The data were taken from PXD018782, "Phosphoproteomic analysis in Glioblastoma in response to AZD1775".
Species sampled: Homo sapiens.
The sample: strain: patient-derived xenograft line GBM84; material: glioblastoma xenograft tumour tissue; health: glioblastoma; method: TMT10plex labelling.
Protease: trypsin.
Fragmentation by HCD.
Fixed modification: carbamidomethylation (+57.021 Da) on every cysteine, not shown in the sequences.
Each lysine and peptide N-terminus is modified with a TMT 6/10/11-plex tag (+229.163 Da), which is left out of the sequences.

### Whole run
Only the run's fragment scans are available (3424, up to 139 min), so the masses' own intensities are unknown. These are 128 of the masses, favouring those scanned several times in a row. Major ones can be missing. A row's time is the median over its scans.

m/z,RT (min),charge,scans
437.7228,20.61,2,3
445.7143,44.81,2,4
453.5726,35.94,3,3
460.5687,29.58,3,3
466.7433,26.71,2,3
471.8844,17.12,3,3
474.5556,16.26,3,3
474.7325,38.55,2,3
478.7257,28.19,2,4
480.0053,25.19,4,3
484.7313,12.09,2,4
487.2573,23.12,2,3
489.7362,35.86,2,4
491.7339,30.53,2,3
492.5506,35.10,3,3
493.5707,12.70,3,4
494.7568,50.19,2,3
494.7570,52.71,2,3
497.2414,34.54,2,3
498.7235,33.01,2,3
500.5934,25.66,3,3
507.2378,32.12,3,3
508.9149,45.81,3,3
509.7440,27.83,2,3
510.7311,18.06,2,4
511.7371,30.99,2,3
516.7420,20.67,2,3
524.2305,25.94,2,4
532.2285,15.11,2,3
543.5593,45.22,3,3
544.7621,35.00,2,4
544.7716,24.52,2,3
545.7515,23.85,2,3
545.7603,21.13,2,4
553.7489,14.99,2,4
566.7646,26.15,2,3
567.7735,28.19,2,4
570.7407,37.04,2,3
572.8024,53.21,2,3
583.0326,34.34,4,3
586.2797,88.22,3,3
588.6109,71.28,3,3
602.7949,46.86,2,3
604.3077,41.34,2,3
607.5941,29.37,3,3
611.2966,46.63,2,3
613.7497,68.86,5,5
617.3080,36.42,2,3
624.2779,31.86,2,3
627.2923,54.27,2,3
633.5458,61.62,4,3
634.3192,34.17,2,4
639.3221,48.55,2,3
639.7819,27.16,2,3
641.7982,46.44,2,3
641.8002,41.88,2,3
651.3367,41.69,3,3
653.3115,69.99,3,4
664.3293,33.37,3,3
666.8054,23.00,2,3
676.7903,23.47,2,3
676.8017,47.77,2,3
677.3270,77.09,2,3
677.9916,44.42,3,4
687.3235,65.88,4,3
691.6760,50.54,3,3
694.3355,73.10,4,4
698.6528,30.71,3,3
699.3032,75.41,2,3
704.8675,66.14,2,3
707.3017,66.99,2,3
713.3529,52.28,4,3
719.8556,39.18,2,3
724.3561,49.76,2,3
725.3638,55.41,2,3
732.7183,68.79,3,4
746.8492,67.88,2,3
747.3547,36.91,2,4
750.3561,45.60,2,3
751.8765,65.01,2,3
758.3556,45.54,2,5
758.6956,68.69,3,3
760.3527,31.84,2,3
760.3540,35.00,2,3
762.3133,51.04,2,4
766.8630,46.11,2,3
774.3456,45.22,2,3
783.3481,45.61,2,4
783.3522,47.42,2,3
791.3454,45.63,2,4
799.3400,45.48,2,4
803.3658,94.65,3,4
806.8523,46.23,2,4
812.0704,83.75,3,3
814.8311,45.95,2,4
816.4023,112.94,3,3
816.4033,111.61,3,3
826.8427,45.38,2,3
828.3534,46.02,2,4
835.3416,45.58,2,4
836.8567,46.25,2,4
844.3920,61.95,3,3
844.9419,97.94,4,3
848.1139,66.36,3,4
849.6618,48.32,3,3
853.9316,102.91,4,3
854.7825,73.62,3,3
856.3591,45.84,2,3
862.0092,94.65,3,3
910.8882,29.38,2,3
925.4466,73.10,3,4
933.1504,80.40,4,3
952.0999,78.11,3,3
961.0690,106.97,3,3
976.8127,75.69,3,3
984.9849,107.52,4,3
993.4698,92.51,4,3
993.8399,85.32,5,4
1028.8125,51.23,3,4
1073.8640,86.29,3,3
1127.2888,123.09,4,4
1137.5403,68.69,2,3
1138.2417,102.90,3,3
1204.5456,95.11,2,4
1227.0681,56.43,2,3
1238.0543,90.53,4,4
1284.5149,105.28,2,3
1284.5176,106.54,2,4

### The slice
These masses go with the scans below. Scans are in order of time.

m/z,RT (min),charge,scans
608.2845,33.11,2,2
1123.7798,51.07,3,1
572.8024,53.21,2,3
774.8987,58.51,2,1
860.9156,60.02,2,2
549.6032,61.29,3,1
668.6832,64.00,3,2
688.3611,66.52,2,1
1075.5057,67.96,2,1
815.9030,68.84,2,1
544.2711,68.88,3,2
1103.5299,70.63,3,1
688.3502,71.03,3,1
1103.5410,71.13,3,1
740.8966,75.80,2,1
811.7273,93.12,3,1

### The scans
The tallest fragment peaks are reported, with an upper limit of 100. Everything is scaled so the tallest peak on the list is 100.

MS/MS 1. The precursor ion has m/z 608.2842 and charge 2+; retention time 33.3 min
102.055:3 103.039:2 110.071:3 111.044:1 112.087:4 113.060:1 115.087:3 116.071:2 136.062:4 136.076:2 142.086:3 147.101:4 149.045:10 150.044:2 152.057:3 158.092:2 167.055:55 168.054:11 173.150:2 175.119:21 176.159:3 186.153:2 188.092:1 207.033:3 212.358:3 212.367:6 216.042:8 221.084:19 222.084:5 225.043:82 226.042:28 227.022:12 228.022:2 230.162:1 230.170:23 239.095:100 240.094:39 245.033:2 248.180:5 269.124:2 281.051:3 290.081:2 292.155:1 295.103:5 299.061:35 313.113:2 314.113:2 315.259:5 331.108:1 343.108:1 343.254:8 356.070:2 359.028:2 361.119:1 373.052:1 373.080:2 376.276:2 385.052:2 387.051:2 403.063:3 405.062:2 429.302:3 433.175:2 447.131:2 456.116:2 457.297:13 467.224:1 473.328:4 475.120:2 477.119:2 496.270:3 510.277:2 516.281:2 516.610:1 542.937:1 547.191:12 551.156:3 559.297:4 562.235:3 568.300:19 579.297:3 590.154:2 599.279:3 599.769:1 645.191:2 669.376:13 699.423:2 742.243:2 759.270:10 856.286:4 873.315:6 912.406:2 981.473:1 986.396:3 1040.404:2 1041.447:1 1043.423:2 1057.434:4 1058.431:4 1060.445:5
Labelled peaks:
ion	m/z
y1	175.119
y3	547.191
y5	759.270
y6	873.315
b1	343.254
b2	457.297
b4	669.376
b5	912.406
b6	1041.447
y1-NH3	158.092
y4-NH3	645.191
y5-NH3	742.243
y6-NH3	856.286
a1	315.259
a2	429.302
p-H3PO4++	559.297
p-H2O++	599.279
p-NH3++	599.769
immonium E	102.055
immonium R-NH3	112.087
immonium Y	136.076
immonium Y(ph)	216.042
cleaved tag	230.170
Rank 1: LNPDY(+79.97)ER
Assignment confidence: 98%

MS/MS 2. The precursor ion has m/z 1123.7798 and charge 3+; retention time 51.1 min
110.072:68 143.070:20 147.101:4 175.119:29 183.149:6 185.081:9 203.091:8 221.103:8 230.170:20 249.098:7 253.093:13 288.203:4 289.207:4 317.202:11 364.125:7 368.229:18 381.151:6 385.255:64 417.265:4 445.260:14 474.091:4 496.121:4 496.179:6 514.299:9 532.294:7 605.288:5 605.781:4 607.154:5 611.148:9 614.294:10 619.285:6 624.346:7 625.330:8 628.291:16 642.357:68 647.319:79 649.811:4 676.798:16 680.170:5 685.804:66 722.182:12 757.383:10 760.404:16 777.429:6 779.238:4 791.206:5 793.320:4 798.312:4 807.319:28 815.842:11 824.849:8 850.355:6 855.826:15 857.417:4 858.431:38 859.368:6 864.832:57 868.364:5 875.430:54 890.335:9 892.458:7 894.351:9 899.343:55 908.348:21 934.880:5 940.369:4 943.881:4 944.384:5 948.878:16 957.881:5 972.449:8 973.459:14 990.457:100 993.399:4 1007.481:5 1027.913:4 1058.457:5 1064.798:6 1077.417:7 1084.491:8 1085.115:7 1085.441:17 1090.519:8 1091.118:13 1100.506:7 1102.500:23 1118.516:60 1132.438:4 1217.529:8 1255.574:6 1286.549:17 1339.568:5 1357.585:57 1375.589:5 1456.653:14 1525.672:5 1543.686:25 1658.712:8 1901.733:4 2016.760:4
Labelled peaks:
ion	m/z
y1	175.119
y2	288.203
y3	385.255
y4	514.299
y5	642.357
y6	757.383
y7	858.431
y8	973.459
y9	1102.500
y10	1217.529
b1	317.202
b2	445.260
b3	532.294
b4	647.319
b5	760.404
b6	875.430
b7	990.457
b8	1118.516
b9	1255.574
b9++	628.291
b10++	685.804
b11++	807.319
b12++	864.832
b13++	908.348
b14++	957.881
b15++	993.399
y3-NH3	368.229
y5-H2O	624.346
y5-NH3	625.330
y9-H2O	1084.491
y11-H3PO4	1286.549
y12-H3PO4	1357.585
y13-H3PO4	1456.653
y14-H3PO4	1543.686
y15-H3PO4	1658.712
y16-H3PO4	1901.733
y17-H3PO4	2016.760
y18-H3PO4++	1077.417
b6-H2O	857.417
b7-H2O	972.449
b8-H2O	1100.506
b9-H2O++	619.285
b10-H2O++	676.798
b11-H2O++	798.312
b12-H2O++	855.826
b13-H2O++	899.343
b14-H2O++	948.878
b16-H3PO4++	1027.913
a1	289.207
a2	417.265
a8	1090.519
p-H3PO4+++	1091.118
HD internal	253.093
DQH internal	381.151
DY(+79.97)D internal	474.091
HDY(+79.97) internal	496.121
DDQH internal	496.179
HDY(+79.97)D internal	611.148
immonium H	110.072
cleaved tag	230.170
Rank 1: SQSDLDDQHDY(+79.97)DSVAS(+79.97)DEDTDQEPLR
Assignment confidence: 99%

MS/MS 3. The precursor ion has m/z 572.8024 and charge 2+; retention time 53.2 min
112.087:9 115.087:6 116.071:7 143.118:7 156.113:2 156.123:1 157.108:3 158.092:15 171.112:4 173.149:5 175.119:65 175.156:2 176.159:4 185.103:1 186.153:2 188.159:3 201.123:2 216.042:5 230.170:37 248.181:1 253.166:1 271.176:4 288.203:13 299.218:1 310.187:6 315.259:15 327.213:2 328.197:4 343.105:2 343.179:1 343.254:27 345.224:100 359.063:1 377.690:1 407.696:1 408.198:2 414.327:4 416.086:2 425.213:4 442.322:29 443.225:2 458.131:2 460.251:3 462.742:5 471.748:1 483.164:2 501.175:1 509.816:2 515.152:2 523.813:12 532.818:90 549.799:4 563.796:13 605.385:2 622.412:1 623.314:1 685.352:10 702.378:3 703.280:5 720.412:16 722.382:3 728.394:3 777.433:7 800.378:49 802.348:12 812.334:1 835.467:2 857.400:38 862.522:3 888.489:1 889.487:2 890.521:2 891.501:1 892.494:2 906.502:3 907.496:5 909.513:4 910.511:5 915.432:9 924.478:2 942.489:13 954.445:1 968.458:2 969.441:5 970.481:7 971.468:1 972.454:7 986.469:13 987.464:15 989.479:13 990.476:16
Labelled peaks:
ion	m/z
y1	175.119
y2	288.203
y3	345.224
y4	460.251
y5	703.280
y6	802.348
b1	343.254
b2	442.322
b3	685.352
b4	800.378
b5	857.400
b6	970.481
y1-H2O	157.108
y1-NH3	158.092
y2-NH3	271.176
y3-H2O	327.213
y3-NH3	328.197
y4-NH3	443.225
a1	315.259
a2	414.327
a6	942.489
p-H3PO4++	523.813
p-H2O++	563.796
GI-CO internal	143.118
GI internal	171.112
VY(+79.97) internal	343.105
Y(+79.97)D internal	359.063
Y(+79.97)DG internal	416.086
VY(+79.97)D internal	458.131
VY(+79.97)DG internal	515.152
immonium R-NH3	112.087
immonium Y(ph)	216.042
cleaved tag	230.170
Rank 1: LVY(+79.97)DGIR
Assignment confidence: 99%

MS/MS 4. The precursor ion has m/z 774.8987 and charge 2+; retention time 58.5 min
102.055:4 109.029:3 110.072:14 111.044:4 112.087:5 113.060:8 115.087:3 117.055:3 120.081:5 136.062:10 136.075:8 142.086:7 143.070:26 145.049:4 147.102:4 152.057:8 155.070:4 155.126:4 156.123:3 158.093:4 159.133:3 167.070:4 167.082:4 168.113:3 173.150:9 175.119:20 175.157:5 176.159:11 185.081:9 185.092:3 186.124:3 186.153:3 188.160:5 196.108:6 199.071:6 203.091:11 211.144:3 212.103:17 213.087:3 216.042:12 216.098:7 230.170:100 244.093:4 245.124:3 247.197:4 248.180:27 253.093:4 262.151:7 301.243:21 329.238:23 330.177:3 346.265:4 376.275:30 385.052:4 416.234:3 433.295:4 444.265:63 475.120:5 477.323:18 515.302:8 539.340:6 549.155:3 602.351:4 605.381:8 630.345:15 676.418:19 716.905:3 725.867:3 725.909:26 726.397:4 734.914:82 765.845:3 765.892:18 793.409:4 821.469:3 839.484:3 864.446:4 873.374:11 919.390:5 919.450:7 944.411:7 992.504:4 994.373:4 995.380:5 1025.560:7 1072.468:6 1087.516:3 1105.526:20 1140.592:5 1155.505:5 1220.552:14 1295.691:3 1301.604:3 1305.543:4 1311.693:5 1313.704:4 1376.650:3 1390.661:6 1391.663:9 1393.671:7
Labelled peaks:
ion	m/z
y1	376.275
y2	477.323
y3	605.381
y4	676.418
y5	919.450
y6	1105.526
y7	1220.552
b1	329.238
b2	444.265
b3	630.345
b4	873.374
b5	944.411
b6	1072.468
y6-H2O	1087.516
b7-H2O	1155.505
a1	301.243
a3	602.351
p-H3PO4++	725.909
p-H2O++	765.892
immonium Y	136.075
immonium Y(ph)	216.042
cleaved tag	230.170
Rank 1: VDWY(+79.97)AQTK
Assignment confidence: 99%

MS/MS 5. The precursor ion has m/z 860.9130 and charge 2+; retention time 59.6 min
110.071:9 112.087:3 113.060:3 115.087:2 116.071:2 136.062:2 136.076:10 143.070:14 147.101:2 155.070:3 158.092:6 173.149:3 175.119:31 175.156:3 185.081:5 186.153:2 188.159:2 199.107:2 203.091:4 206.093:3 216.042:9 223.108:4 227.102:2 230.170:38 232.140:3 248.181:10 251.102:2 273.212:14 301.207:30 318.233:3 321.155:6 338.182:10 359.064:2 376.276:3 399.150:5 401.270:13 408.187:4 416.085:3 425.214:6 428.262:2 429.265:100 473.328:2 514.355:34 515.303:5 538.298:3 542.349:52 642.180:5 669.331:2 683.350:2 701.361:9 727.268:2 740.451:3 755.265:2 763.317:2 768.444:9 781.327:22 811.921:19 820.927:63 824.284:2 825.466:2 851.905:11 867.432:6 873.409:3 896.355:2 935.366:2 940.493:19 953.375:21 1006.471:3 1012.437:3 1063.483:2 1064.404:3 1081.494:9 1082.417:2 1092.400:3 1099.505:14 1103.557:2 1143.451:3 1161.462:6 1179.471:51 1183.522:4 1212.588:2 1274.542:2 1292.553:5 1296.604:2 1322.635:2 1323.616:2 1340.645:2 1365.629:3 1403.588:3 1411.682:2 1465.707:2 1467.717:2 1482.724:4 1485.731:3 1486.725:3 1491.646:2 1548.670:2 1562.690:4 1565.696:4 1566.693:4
Labelled peaks:
ion	m/z
y1	175.119
y2	338.182
y3	425.214
y4	538.298
y5	781.327
y6	896.355
y7	953.375
y8	1082.417
y9	1179.471
y10	1292.553
b1	301.207
b2	429.265
b3	542.349
b5	768.444
b6	825.466
b7	940.493
b8	1183.522
b9	1296.604
y1-NH3	158.092
y2-NH3	321.155
y3-NH3	408.187
y5-H2O	763.317
y7-H2O	935.366
y8-H2O	1064.404
y9-H2O	1161.462
y10-H2O	1274.542
y11-NH3	1403.588
b10-H2O	1365.629
a1	273.212
a2	401.270
a3	514.355
a5	740.451
p-H3PO4++	811.921
p-H2O++	851.905
PE-CO internal	199.107
SY-CO internal	223.108
PE internal	227.102
SY internal	251.102
DY(+79.97) internal	359.064
PEGD internal	399.150
GDY(+79.97) internal	416.085
PEGDY(+79.97) internal	642.180
PEGDY(+79.97)L internal	755.265
immonium R-NH3	112.087
immonium Y	136.076
immonium Y(ph)	216.042
cleaved tag	230.170
Rank 1: AQIPEGDY(+79.97)LSYR
Assignment confidence: 99%

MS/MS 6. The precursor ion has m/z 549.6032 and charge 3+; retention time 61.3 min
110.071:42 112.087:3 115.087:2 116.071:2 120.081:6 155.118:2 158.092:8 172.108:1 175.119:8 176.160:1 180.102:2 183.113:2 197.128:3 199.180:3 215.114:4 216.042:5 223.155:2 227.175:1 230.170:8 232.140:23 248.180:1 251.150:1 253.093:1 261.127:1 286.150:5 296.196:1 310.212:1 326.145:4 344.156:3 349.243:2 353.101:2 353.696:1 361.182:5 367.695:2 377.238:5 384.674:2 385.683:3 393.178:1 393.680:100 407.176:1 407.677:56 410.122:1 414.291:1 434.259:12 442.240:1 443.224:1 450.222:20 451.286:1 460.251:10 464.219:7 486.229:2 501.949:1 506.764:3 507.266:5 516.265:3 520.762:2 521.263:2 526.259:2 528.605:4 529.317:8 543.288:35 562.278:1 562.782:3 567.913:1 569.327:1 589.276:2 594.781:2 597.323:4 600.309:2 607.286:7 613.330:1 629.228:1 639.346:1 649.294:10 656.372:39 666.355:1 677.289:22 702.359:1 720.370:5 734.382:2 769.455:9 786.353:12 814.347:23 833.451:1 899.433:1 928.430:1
Labelled peaks:
ion	m/z
y1	175.119
y2	232.140
y3	361.182
y4	460.251
y5	607.286
y6	720.370
y7	833.451
b1	377.238
b2	434.259
b3	677.289
b4	814.347
b4++	407.677
b5++	464.219
b6++	520.762
y1-NH3	158.092
y2-NH3	215.114
y3-NH3	344.156
y4-H2O	442.240
y4-NH3	443.224
y5-CH4SO	543.288
y5-H2O	589.276
y6-CH4SO	656.372
y6-H2O	702.359
y7-CH4SO	769.455
a1	349.243
a3	649.294
a4	786.353
II-CO internal	199.180
HI-CO internal	223.155
II internal	227.175
HI internal	251.150
IM(+15.99) internal	261.127
immonium H	110.071
immonium R-NH3	112.087
immonium F	120.081
immonium Y(ph)	216.042
cleaved tag	230.170
b6++ isotope	521.263
Rank 1: FGY(+79.97)HIIM(+15.99)VEGR
Assignment confidence: 99%

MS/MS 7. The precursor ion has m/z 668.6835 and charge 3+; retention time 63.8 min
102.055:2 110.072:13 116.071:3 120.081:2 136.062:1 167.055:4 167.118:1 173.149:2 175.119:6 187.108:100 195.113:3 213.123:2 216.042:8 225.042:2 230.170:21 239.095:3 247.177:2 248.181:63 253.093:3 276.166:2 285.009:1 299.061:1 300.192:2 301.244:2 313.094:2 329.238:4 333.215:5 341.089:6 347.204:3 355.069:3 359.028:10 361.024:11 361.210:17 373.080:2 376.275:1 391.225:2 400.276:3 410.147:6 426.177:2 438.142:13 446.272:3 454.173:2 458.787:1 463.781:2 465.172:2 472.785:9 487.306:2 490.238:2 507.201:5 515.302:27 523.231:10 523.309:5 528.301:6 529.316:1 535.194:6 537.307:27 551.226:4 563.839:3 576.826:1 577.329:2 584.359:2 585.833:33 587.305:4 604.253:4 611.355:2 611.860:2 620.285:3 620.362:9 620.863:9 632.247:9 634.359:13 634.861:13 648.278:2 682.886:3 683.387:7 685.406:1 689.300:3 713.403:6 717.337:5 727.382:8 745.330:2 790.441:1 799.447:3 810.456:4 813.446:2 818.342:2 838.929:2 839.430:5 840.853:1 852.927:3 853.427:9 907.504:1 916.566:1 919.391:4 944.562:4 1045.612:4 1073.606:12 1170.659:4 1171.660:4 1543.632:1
Labelled peaks:
ion	m/z
y2	187.108
y3	300.192
b1	361.210
b3	587.305
b4	944.562
b4++	472.785
b5	1073.606
b5++	537.307
b6	1170.659
b6++	585.833
b7++	634.359
b8++	682.886
b10++	852.927
b4-H2O++	463.781
b5-H2O++	528.301
b6-H2O++	576.826
a1	333.215
a4	916.566
a5	1045.612
PPY(+79.97) internal	438.142
PY(+79.97)L internal	454.173
PPPY(+79.97) internal	535.194
PPY(+79.97)L internal	551.226
PEK internal	584.359
PPPPY(+79.97) internal	632.247
PPPY(+79.97)L internal	648.278
PEKE internal	713.403
PPPPY(+79.97)L internal	745.330
PEKEP internal	810.456
PEKEPP internal	907.504
immonium E	102.055
immonium Y(ph)	216.042
cleaved tag	230.170
b6-H2O++ isotope	577.329
b7++ isotope	634.861
b6 isotope	1171.660
Rank 1: MPEKEPPPPY(+79.97)LPA
Assignment confidence: 99%

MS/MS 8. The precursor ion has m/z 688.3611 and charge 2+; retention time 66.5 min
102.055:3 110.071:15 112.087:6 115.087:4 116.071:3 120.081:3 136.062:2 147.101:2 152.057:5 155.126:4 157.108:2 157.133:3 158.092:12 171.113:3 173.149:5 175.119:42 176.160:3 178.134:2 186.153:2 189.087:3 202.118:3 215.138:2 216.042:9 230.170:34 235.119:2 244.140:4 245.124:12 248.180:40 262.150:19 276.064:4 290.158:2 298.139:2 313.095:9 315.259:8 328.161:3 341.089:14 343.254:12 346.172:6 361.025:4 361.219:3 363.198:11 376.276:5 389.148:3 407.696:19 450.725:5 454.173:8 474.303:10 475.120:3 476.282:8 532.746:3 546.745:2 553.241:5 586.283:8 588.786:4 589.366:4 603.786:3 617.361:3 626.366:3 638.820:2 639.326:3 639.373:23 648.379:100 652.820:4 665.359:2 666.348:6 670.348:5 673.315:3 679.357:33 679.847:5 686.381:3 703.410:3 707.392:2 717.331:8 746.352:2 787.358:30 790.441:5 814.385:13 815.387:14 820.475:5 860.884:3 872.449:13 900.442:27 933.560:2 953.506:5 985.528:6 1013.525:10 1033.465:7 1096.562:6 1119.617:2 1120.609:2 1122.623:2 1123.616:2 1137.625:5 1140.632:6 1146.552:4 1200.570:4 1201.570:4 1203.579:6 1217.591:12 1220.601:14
Labelled peaks:
ion	m/z
y1	175.119
y2	262.150
y3	363.198
y4	476.282
y5	589.366
y6	703.410
y7	790.441
y8	1033.465
b1	343.254
b2	586.283
b3	673.315
b4	787.358
b5	900.442
b6	1013.525
y1-H2O	157.108
y1-NH3	158.092
y2-H2O	244.140
y2-NH3	245.124
y3-NH3	346.172
y6-NH3	686.381
b7-H2O	1096.562
a1	315.259
a5	872.449
a6	985.528
p-H3PO4++	639.373
p-H2O++	679.357
p-NH3++	679.847
immonium R-NH3	112.087
immonium Y(ph)	216.042
cleaved tag	230.170
Rank 1: LY(+79.97)SNLLTSR
Assignment confidence: 99%

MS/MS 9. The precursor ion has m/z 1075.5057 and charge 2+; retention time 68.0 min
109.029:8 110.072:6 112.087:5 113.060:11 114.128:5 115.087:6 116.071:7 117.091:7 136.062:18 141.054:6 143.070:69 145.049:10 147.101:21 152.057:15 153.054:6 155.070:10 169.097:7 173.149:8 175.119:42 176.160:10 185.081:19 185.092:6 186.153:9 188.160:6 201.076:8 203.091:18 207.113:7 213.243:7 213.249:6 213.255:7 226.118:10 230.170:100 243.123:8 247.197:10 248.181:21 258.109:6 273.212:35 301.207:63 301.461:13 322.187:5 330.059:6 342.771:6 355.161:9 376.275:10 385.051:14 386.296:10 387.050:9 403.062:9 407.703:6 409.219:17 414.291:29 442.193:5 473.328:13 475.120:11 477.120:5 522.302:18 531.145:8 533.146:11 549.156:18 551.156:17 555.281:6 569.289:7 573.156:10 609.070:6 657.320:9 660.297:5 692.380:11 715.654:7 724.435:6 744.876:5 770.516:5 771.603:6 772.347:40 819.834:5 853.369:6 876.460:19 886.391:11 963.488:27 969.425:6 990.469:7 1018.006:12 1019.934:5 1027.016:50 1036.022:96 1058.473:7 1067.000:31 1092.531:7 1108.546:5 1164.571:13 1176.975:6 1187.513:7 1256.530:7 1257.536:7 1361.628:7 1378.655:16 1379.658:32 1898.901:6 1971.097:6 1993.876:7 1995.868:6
Labelled peaks:
ion	m/z
y1	175.119
y2	322.187
y3	409.219
y4	522.302
y7	876.460
y8	963.488
y9	1092.531
y12	1378.655
b1	301.207
b2	414.291
b3	657.320
b4	772.347
b5	886.391
b7	1058.473
b8	1187.513
y12-NH3	1361.628
b6-H2O	969.425
b9-H2O	1256.530
a1	273.212
a2	386.296
PQE internal	355.161
ESPQ internal	442.193
immonium R-NH3	112.087
cleaved tag	230.170
b9-H2O isotope	1257.536
Rank 1: ALY(+79.97)DNTAESPQELSFR
Assignment confidence: 99%

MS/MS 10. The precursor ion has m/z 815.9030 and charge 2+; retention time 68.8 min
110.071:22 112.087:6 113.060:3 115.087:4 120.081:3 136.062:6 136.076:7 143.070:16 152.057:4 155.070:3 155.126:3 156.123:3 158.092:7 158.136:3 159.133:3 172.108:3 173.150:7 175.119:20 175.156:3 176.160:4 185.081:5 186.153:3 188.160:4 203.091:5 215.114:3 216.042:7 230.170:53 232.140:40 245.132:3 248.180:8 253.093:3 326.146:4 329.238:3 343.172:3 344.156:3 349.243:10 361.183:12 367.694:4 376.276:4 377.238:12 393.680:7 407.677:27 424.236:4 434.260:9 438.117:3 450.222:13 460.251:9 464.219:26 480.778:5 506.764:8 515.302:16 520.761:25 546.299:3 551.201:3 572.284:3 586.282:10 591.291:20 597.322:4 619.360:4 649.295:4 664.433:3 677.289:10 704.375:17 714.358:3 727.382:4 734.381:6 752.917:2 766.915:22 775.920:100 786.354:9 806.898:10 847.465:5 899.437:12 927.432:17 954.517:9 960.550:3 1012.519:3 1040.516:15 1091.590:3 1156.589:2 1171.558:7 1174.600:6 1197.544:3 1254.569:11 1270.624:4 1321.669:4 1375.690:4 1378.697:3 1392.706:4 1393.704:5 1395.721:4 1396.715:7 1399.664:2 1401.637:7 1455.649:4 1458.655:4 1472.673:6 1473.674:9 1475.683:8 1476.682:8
Compared with scan 6, this peptide measures about 16.00 Da lighter. Recurring here: that scan's b2, b3, b5++, b6++, y1, y2, y3 and y4. Moved by the same mass: scan 6's y5 to 591.291, y6 to 704.375.
Labelled peaks:
ion	m/z
y1	175.119
y2	232.140
y3	361.183
y4	460.251
y5	591.291
y6	704.375
y8	954.517
y9	1197.544
y10	1254.569
b1	377.238
b2	434.260
b3	677.289
b5	927.432
b5++	464.219
b6	1040.516
b6++	520.761
b7	1171.558
b7++	586.282
b8	1270.624
b9	1399.664
y1-NH3	158.092
y2-NH3	215.114
y3-H2O	343.172
y3-NH3	344.156
a1	349.243
a3	649.295
a5	899.437
a6	1012.519
p-H3PO4++	766.915
p-H2O++	806.898
IM internal	245.132
GY(+79.97)H internal	438.117
GY(+79.97)HI internal	551.201
immonium H	110.071
immonium R-NH3	112.087
immonium F	120.081
immonium Y	136.076
immonium Y(ph)	216.042
cleaved tag	230.170
Rank 1: FGY(+79.97)HIIMVEGR
Assignment confidence: 99%

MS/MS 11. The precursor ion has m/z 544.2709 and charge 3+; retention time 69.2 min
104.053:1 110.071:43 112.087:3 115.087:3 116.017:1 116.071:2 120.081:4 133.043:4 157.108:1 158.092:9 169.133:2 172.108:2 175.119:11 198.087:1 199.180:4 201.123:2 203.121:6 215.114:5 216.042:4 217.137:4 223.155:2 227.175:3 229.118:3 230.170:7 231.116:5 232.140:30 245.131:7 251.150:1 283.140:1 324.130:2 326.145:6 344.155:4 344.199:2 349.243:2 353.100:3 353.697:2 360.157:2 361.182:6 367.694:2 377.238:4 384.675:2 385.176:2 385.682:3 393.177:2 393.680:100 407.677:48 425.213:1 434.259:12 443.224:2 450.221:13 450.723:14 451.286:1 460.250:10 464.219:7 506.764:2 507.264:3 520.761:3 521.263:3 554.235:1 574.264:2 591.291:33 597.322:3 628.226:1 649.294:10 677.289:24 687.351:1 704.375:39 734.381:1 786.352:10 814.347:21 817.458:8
The same neutral mass as scan 10, in a different charge state and at about the same time. Recurring here: scan 10's b5++, b6++, y1, y2, y3, y4, y5 and y6.
Labelled peaks:
ion	m/z
y1	175.119
y2	232.140
y3	361.182
y4	460.250
y5	591.291
y6	704.375
y7	817.458
b1	377.238
b2	434.259
b3	677.289
b4	814.347
b4++	407.677
b5++	464.219
b6++	520.761
y1-H2O	157.108
y1-NH3	158.092
y2-NH3	215.114
y3-NH3	344.155
y4-NH3	443.224
y5-NH3	574.264
y6-NH3	687.351
a1	349.243
a3	649.294
a4	786.352
II-CO internal	199.180
VE-CO internal	201.123
MV-CO internal	203.121
IM-CO internal	217.137
HI-CO internal	223.155
II internal	227.175
VE internal	229.118
MV internal	231.116
IM internal	245.131
HI internal	251.150
IMV internal	344.199
MVE internal	360.157
immonium M	104.053
immonium H	110.071
immonium R-NH3	112.087
immonium F	120.081
immonium Y(ph)	216.042
cleaved tag	230.170
b6++ isotope	521.263
Rank 1: FGY(+79.97)HIIMVEGR
Assignment confidence: 99%

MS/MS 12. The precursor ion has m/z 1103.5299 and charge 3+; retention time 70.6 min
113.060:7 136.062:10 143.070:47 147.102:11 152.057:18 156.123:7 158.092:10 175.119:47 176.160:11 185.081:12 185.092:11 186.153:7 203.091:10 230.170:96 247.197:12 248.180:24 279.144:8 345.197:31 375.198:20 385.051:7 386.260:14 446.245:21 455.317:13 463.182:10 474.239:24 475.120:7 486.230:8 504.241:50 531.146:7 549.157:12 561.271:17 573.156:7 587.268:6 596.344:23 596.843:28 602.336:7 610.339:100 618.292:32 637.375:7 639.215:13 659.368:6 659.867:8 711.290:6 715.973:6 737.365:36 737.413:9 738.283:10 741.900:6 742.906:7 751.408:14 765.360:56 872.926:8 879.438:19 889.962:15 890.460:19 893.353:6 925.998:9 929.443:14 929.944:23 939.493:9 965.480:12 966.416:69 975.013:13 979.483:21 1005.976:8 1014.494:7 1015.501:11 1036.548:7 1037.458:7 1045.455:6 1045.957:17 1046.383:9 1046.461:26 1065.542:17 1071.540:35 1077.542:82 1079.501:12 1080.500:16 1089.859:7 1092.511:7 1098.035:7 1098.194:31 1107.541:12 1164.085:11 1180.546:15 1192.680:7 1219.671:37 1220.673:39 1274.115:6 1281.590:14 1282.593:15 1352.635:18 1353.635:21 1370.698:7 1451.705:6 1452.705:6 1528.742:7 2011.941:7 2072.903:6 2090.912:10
Labelled peaks:
ion	m/z
y1	175.119
y3	375.198
y4	504.241
y8	966.416
y9	1079.501
y10	1180.546
y11	1281.590
y12	1352.635
y13	1451.705
y18++	1045.455
b1	345.197
b2	474.239
b3	561.271
b4	618.292
b5	765.360
b7	1219.671
b7++	610.339
b12++	929.443
b14++	1014.494
y1-NH3	158.092
y4-H2O	486.230
b10-H2O++	741.900
b14-NH3++	1005.976
a2	446.245
a5	737.365
PSYD internal	463.182
PPSY(+79.97)N internal	639.215
PPSY(+79.97)NV internal	738.283
PKPPSY(+79.97) internal	979.483
cleaved tag	230.170
b12++ isotope	929.944
y9 isotope	1080.500
b7 isotope	1220.673
y11 isotope	1282.593
y12 isotope	1353.635
y13 isotope	1452.705
Rank 1: DESGFPKPPSY(+79.97)NVATTLPSYDEAER
Assignment confidence: 70%
Alternative assignments: DESGFPKPPS(+79.97)YNVATTLPSYDEAER (25%)

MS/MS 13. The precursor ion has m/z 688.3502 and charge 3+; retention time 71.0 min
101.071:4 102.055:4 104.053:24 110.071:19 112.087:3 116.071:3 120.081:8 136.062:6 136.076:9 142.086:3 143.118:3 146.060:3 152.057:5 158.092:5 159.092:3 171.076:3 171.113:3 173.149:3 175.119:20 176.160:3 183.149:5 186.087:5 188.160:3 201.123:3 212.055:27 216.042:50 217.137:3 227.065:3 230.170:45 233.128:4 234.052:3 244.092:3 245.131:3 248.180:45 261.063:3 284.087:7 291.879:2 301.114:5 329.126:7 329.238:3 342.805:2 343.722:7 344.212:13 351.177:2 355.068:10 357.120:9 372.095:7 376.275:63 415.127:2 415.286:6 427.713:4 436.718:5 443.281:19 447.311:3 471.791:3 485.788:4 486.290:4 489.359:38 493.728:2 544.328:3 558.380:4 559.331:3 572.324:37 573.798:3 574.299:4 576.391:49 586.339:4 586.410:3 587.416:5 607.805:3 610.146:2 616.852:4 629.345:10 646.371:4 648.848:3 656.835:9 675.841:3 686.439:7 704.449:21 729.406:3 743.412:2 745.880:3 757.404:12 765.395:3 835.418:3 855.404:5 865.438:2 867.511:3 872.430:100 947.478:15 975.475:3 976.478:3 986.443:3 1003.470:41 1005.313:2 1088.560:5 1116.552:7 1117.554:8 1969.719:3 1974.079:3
Labelled peaks:
ion	m/z
y1	376.275
y2	489.359
y3	576.391
y4	704.449
y5	947.478
b1	344.212
b2	443.281
b3	572.324
b4	629.345
b5	757.404
b6	872.430
b7	1003.470
b8	1116.552
y3-H2O	558.380
y4-H2O	686.439
y4-H2O++	343.722
b6-NH3	855.404
b7-NH3	986.443
a2	415.286
a3	544.328
a5	729.406
a7	975.475
a8	1088.560
GQ-CO internal	158.092
GQ internal	186.087
SL internal	201.123
ML-CO internal	217.137
QD internal	244.092
ML internal	245.131
GQD internal	301.114
LY(+79.97)-CO internal	329.126
LY(+79.97) internal	357.120
Y(+79.97)Q internal	372.095
immonium Q	101.071
immonium E	102.055
immonium M	104.053
immonium Y	136.076
immonium Y(ph)	216.042
cleaved tag	230.170
a7 isotope	976.478
b8 isotope	1117.554
Rank 1: NVEGQDMLY(+79.97)QSLK
Assignment confidence: 99%

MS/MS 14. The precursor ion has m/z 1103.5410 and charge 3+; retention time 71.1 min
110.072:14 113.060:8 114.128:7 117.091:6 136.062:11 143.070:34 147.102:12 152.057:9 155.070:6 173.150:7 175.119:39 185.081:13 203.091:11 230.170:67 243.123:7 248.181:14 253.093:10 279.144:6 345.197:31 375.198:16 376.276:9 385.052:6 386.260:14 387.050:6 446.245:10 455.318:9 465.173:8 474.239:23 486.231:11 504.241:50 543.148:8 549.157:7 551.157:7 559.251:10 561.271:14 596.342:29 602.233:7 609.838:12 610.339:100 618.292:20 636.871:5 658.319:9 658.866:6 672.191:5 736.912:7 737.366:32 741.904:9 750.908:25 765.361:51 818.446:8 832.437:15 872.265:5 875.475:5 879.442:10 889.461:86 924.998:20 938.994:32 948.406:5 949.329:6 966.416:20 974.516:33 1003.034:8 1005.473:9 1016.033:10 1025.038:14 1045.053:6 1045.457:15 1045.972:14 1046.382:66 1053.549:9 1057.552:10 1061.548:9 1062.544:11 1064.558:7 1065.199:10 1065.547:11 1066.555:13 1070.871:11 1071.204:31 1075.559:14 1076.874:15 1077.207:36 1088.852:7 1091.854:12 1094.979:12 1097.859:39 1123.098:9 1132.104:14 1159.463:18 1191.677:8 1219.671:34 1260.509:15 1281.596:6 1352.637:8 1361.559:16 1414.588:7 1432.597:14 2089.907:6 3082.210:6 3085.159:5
Labelled peaks:
ion	m/z
y1	175.119
y3	375.198
y4	504.241
y7	949.329
y8	1046.382
y9	1159.463
y10	1260.509
y11	1361.559
y12	1432.597
y16++	948.406
y18	2089.907
y18++	1045.457
b1	345.197
b2	474.239
b3	561.271
b4	618.292
b5	765.361
b7	1219.671
b7++	610.339
b8++	658.866
b10++	750.908
b11++	832.437
b12++	889.461
b13++	938.994
b14++	974.516
b15++	1025.038
b16++	1075.559
b17++	1132.104
y4-H2O	486.231
y12-H2O	1414.588
b10-H2O++	741.904
b15-H2O++	1016.033
b16-H2O++	1066.555
b17-H2O++	1123.098
a2	446.245
a5	737.366
a7	1191.677
p-H3PO4+++	1070.871
p-NH3+++	1097.859
PK internal	455.318
PSY(+79.97)D internal	543.148
PPSYN internal	559.251
PPSYNV internal	658.319
PSY(+79.97)DE internal	672.191
cleaved tag	230.170
p-H3PO4+++ isotope	1071.204
Rank 1: DESGFPKPPSYNVATTLPSY(+79.97)DEAER
Assignment confidence: 90%

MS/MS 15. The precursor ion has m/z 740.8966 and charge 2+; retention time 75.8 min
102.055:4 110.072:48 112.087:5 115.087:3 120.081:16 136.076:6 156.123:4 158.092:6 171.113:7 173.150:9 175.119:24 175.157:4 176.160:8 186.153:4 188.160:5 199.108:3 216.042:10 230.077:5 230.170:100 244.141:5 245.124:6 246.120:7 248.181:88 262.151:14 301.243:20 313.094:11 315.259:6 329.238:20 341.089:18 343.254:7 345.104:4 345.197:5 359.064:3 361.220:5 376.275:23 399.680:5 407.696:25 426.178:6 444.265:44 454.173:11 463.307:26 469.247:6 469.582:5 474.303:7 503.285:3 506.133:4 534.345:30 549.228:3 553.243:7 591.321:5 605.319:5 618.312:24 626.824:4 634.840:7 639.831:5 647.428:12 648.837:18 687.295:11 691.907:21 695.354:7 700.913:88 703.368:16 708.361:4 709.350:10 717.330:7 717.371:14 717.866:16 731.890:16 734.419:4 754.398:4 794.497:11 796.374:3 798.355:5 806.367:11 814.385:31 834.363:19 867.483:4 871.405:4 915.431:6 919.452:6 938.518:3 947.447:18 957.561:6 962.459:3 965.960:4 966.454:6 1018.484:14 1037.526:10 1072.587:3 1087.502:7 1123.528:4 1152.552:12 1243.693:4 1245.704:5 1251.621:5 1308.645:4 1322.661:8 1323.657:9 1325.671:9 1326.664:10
Labelled peaks:
ion	m/z
y1	376.275
y2	463.307
y3	534.345
y4	647.428
y5	794.497
y6	1037.526
y7	1152.552
b1	329.238
b2	444.265
b3	687.295
b4	834.363
b5	947.447
b6	1018.484
b7-H2O	1087.502
a1	301.243
a4	806.367
a5	919.452
p-H3PO4++	691.907
p-H2O++	731.890
DY(+79.97)F internal	506.133
immonium F	120.081
immonium Y	136.076
immonium Y(ph)	216.042
cleaved tag	230.170
Rank 1: VDY(+79.97)FIASK
Assignment confidence: 99%

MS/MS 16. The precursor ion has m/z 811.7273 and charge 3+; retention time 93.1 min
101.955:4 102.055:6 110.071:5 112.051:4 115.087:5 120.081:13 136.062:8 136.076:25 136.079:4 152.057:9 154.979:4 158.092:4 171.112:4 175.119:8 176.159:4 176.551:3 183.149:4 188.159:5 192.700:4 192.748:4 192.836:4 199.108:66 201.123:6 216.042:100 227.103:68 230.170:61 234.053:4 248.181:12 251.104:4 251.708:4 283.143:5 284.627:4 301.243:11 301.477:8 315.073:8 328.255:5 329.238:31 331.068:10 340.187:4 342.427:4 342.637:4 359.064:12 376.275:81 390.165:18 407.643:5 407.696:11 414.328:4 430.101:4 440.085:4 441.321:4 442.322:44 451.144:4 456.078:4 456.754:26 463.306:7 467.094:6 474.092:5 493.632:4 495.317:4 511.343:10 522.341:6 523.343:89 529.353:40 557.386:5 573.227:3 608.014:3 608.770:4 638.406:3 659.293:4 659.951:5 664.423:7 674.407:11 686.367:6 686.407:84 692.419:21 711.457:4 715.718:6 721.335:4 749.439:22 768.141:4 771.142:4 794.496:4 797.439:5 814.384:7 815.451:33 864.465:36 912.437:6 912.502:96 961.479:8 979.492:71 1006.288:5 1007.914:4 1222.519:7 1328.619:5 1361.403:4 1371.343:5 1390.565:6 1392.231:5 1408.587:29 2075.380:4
Labelled peaks:
ion	m/z
y1	376.275
y2	523.343
y3	686.407
y4	815.451
y5	912.502
y5++	456.754
b1	329.238
b2	442.322
b3	529.353
b4	692.419
b5	749.439
b6	864.465
b7	979.492
b8	1222.519
b10	1408.587
y4-H2O	797.439
b3-H2O	511.343
b4-H2O	674.407
b7-H2O	961.479
b10-H2O	1390.565
a1	301.243
a2	414.328
a4	664.423
PE-CO internal	199.108
IS internal	201.123
PE internal	227.103
SY internal	251.104
Y(+79.97)A internal	315.073
DY(+79.97)-CO internal	331.068
LPE internal	340.187
DY(+79.97) internal	359.064
PEY internal	390.165
DY(+79.97)A internal	430.101
YGDD internal	451.144
DDY(+79.97) internal	474.092
immonium E	102.055
immonium F	120.081
immonium Y	136.076
immonium Y(ph)	216.042
cleaved tag	230.170
Rank 1: VISYGDDY(+79.97)ADLPEYFK
Assignment confidence: 99%

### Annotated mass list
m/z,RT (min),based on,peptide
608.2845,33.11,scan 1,LNPDY(+79.97)ER
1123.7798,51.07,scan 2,SQSDLDDQHDY(+79.97)DSVAS(+79.97)DEDTDQEPLR
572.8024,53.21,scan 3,LVY(+79.97)DGIR
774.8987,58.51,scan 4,VDWY(+79.97)AQTK
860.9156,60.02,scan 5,AQIPEGDY(+79.97)LSYR
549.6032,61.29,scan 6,FGY(+79.97)HIIM(+15.99)VEGR
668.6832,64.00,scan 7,MPEKEPPPPY(+79.97)LPA
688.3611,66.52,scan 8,LY(+79.97)SNLLTSR
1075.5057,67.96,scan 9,ALY(+79.97)DNTAESPQELSFR
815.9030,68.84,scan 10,FGY(+79.97)HIIMVEGR
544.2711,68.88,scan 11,FGY(+79.97)HIIMVEGR
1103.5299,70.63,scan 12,DESGFPKPPSY(+79.97)NVATTLPSYDEAER (site uncertain)
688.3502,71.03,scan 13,NVEGQDMLY(+79.97)QSLK
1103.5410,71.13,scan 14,DESGFPKPPSYNVATTLPSY(+79.97)DEAER
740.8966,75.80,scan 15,VDY(+79.97)FIASK
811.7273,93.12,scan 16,VISYGDDY(+79.97)ADLPEYFK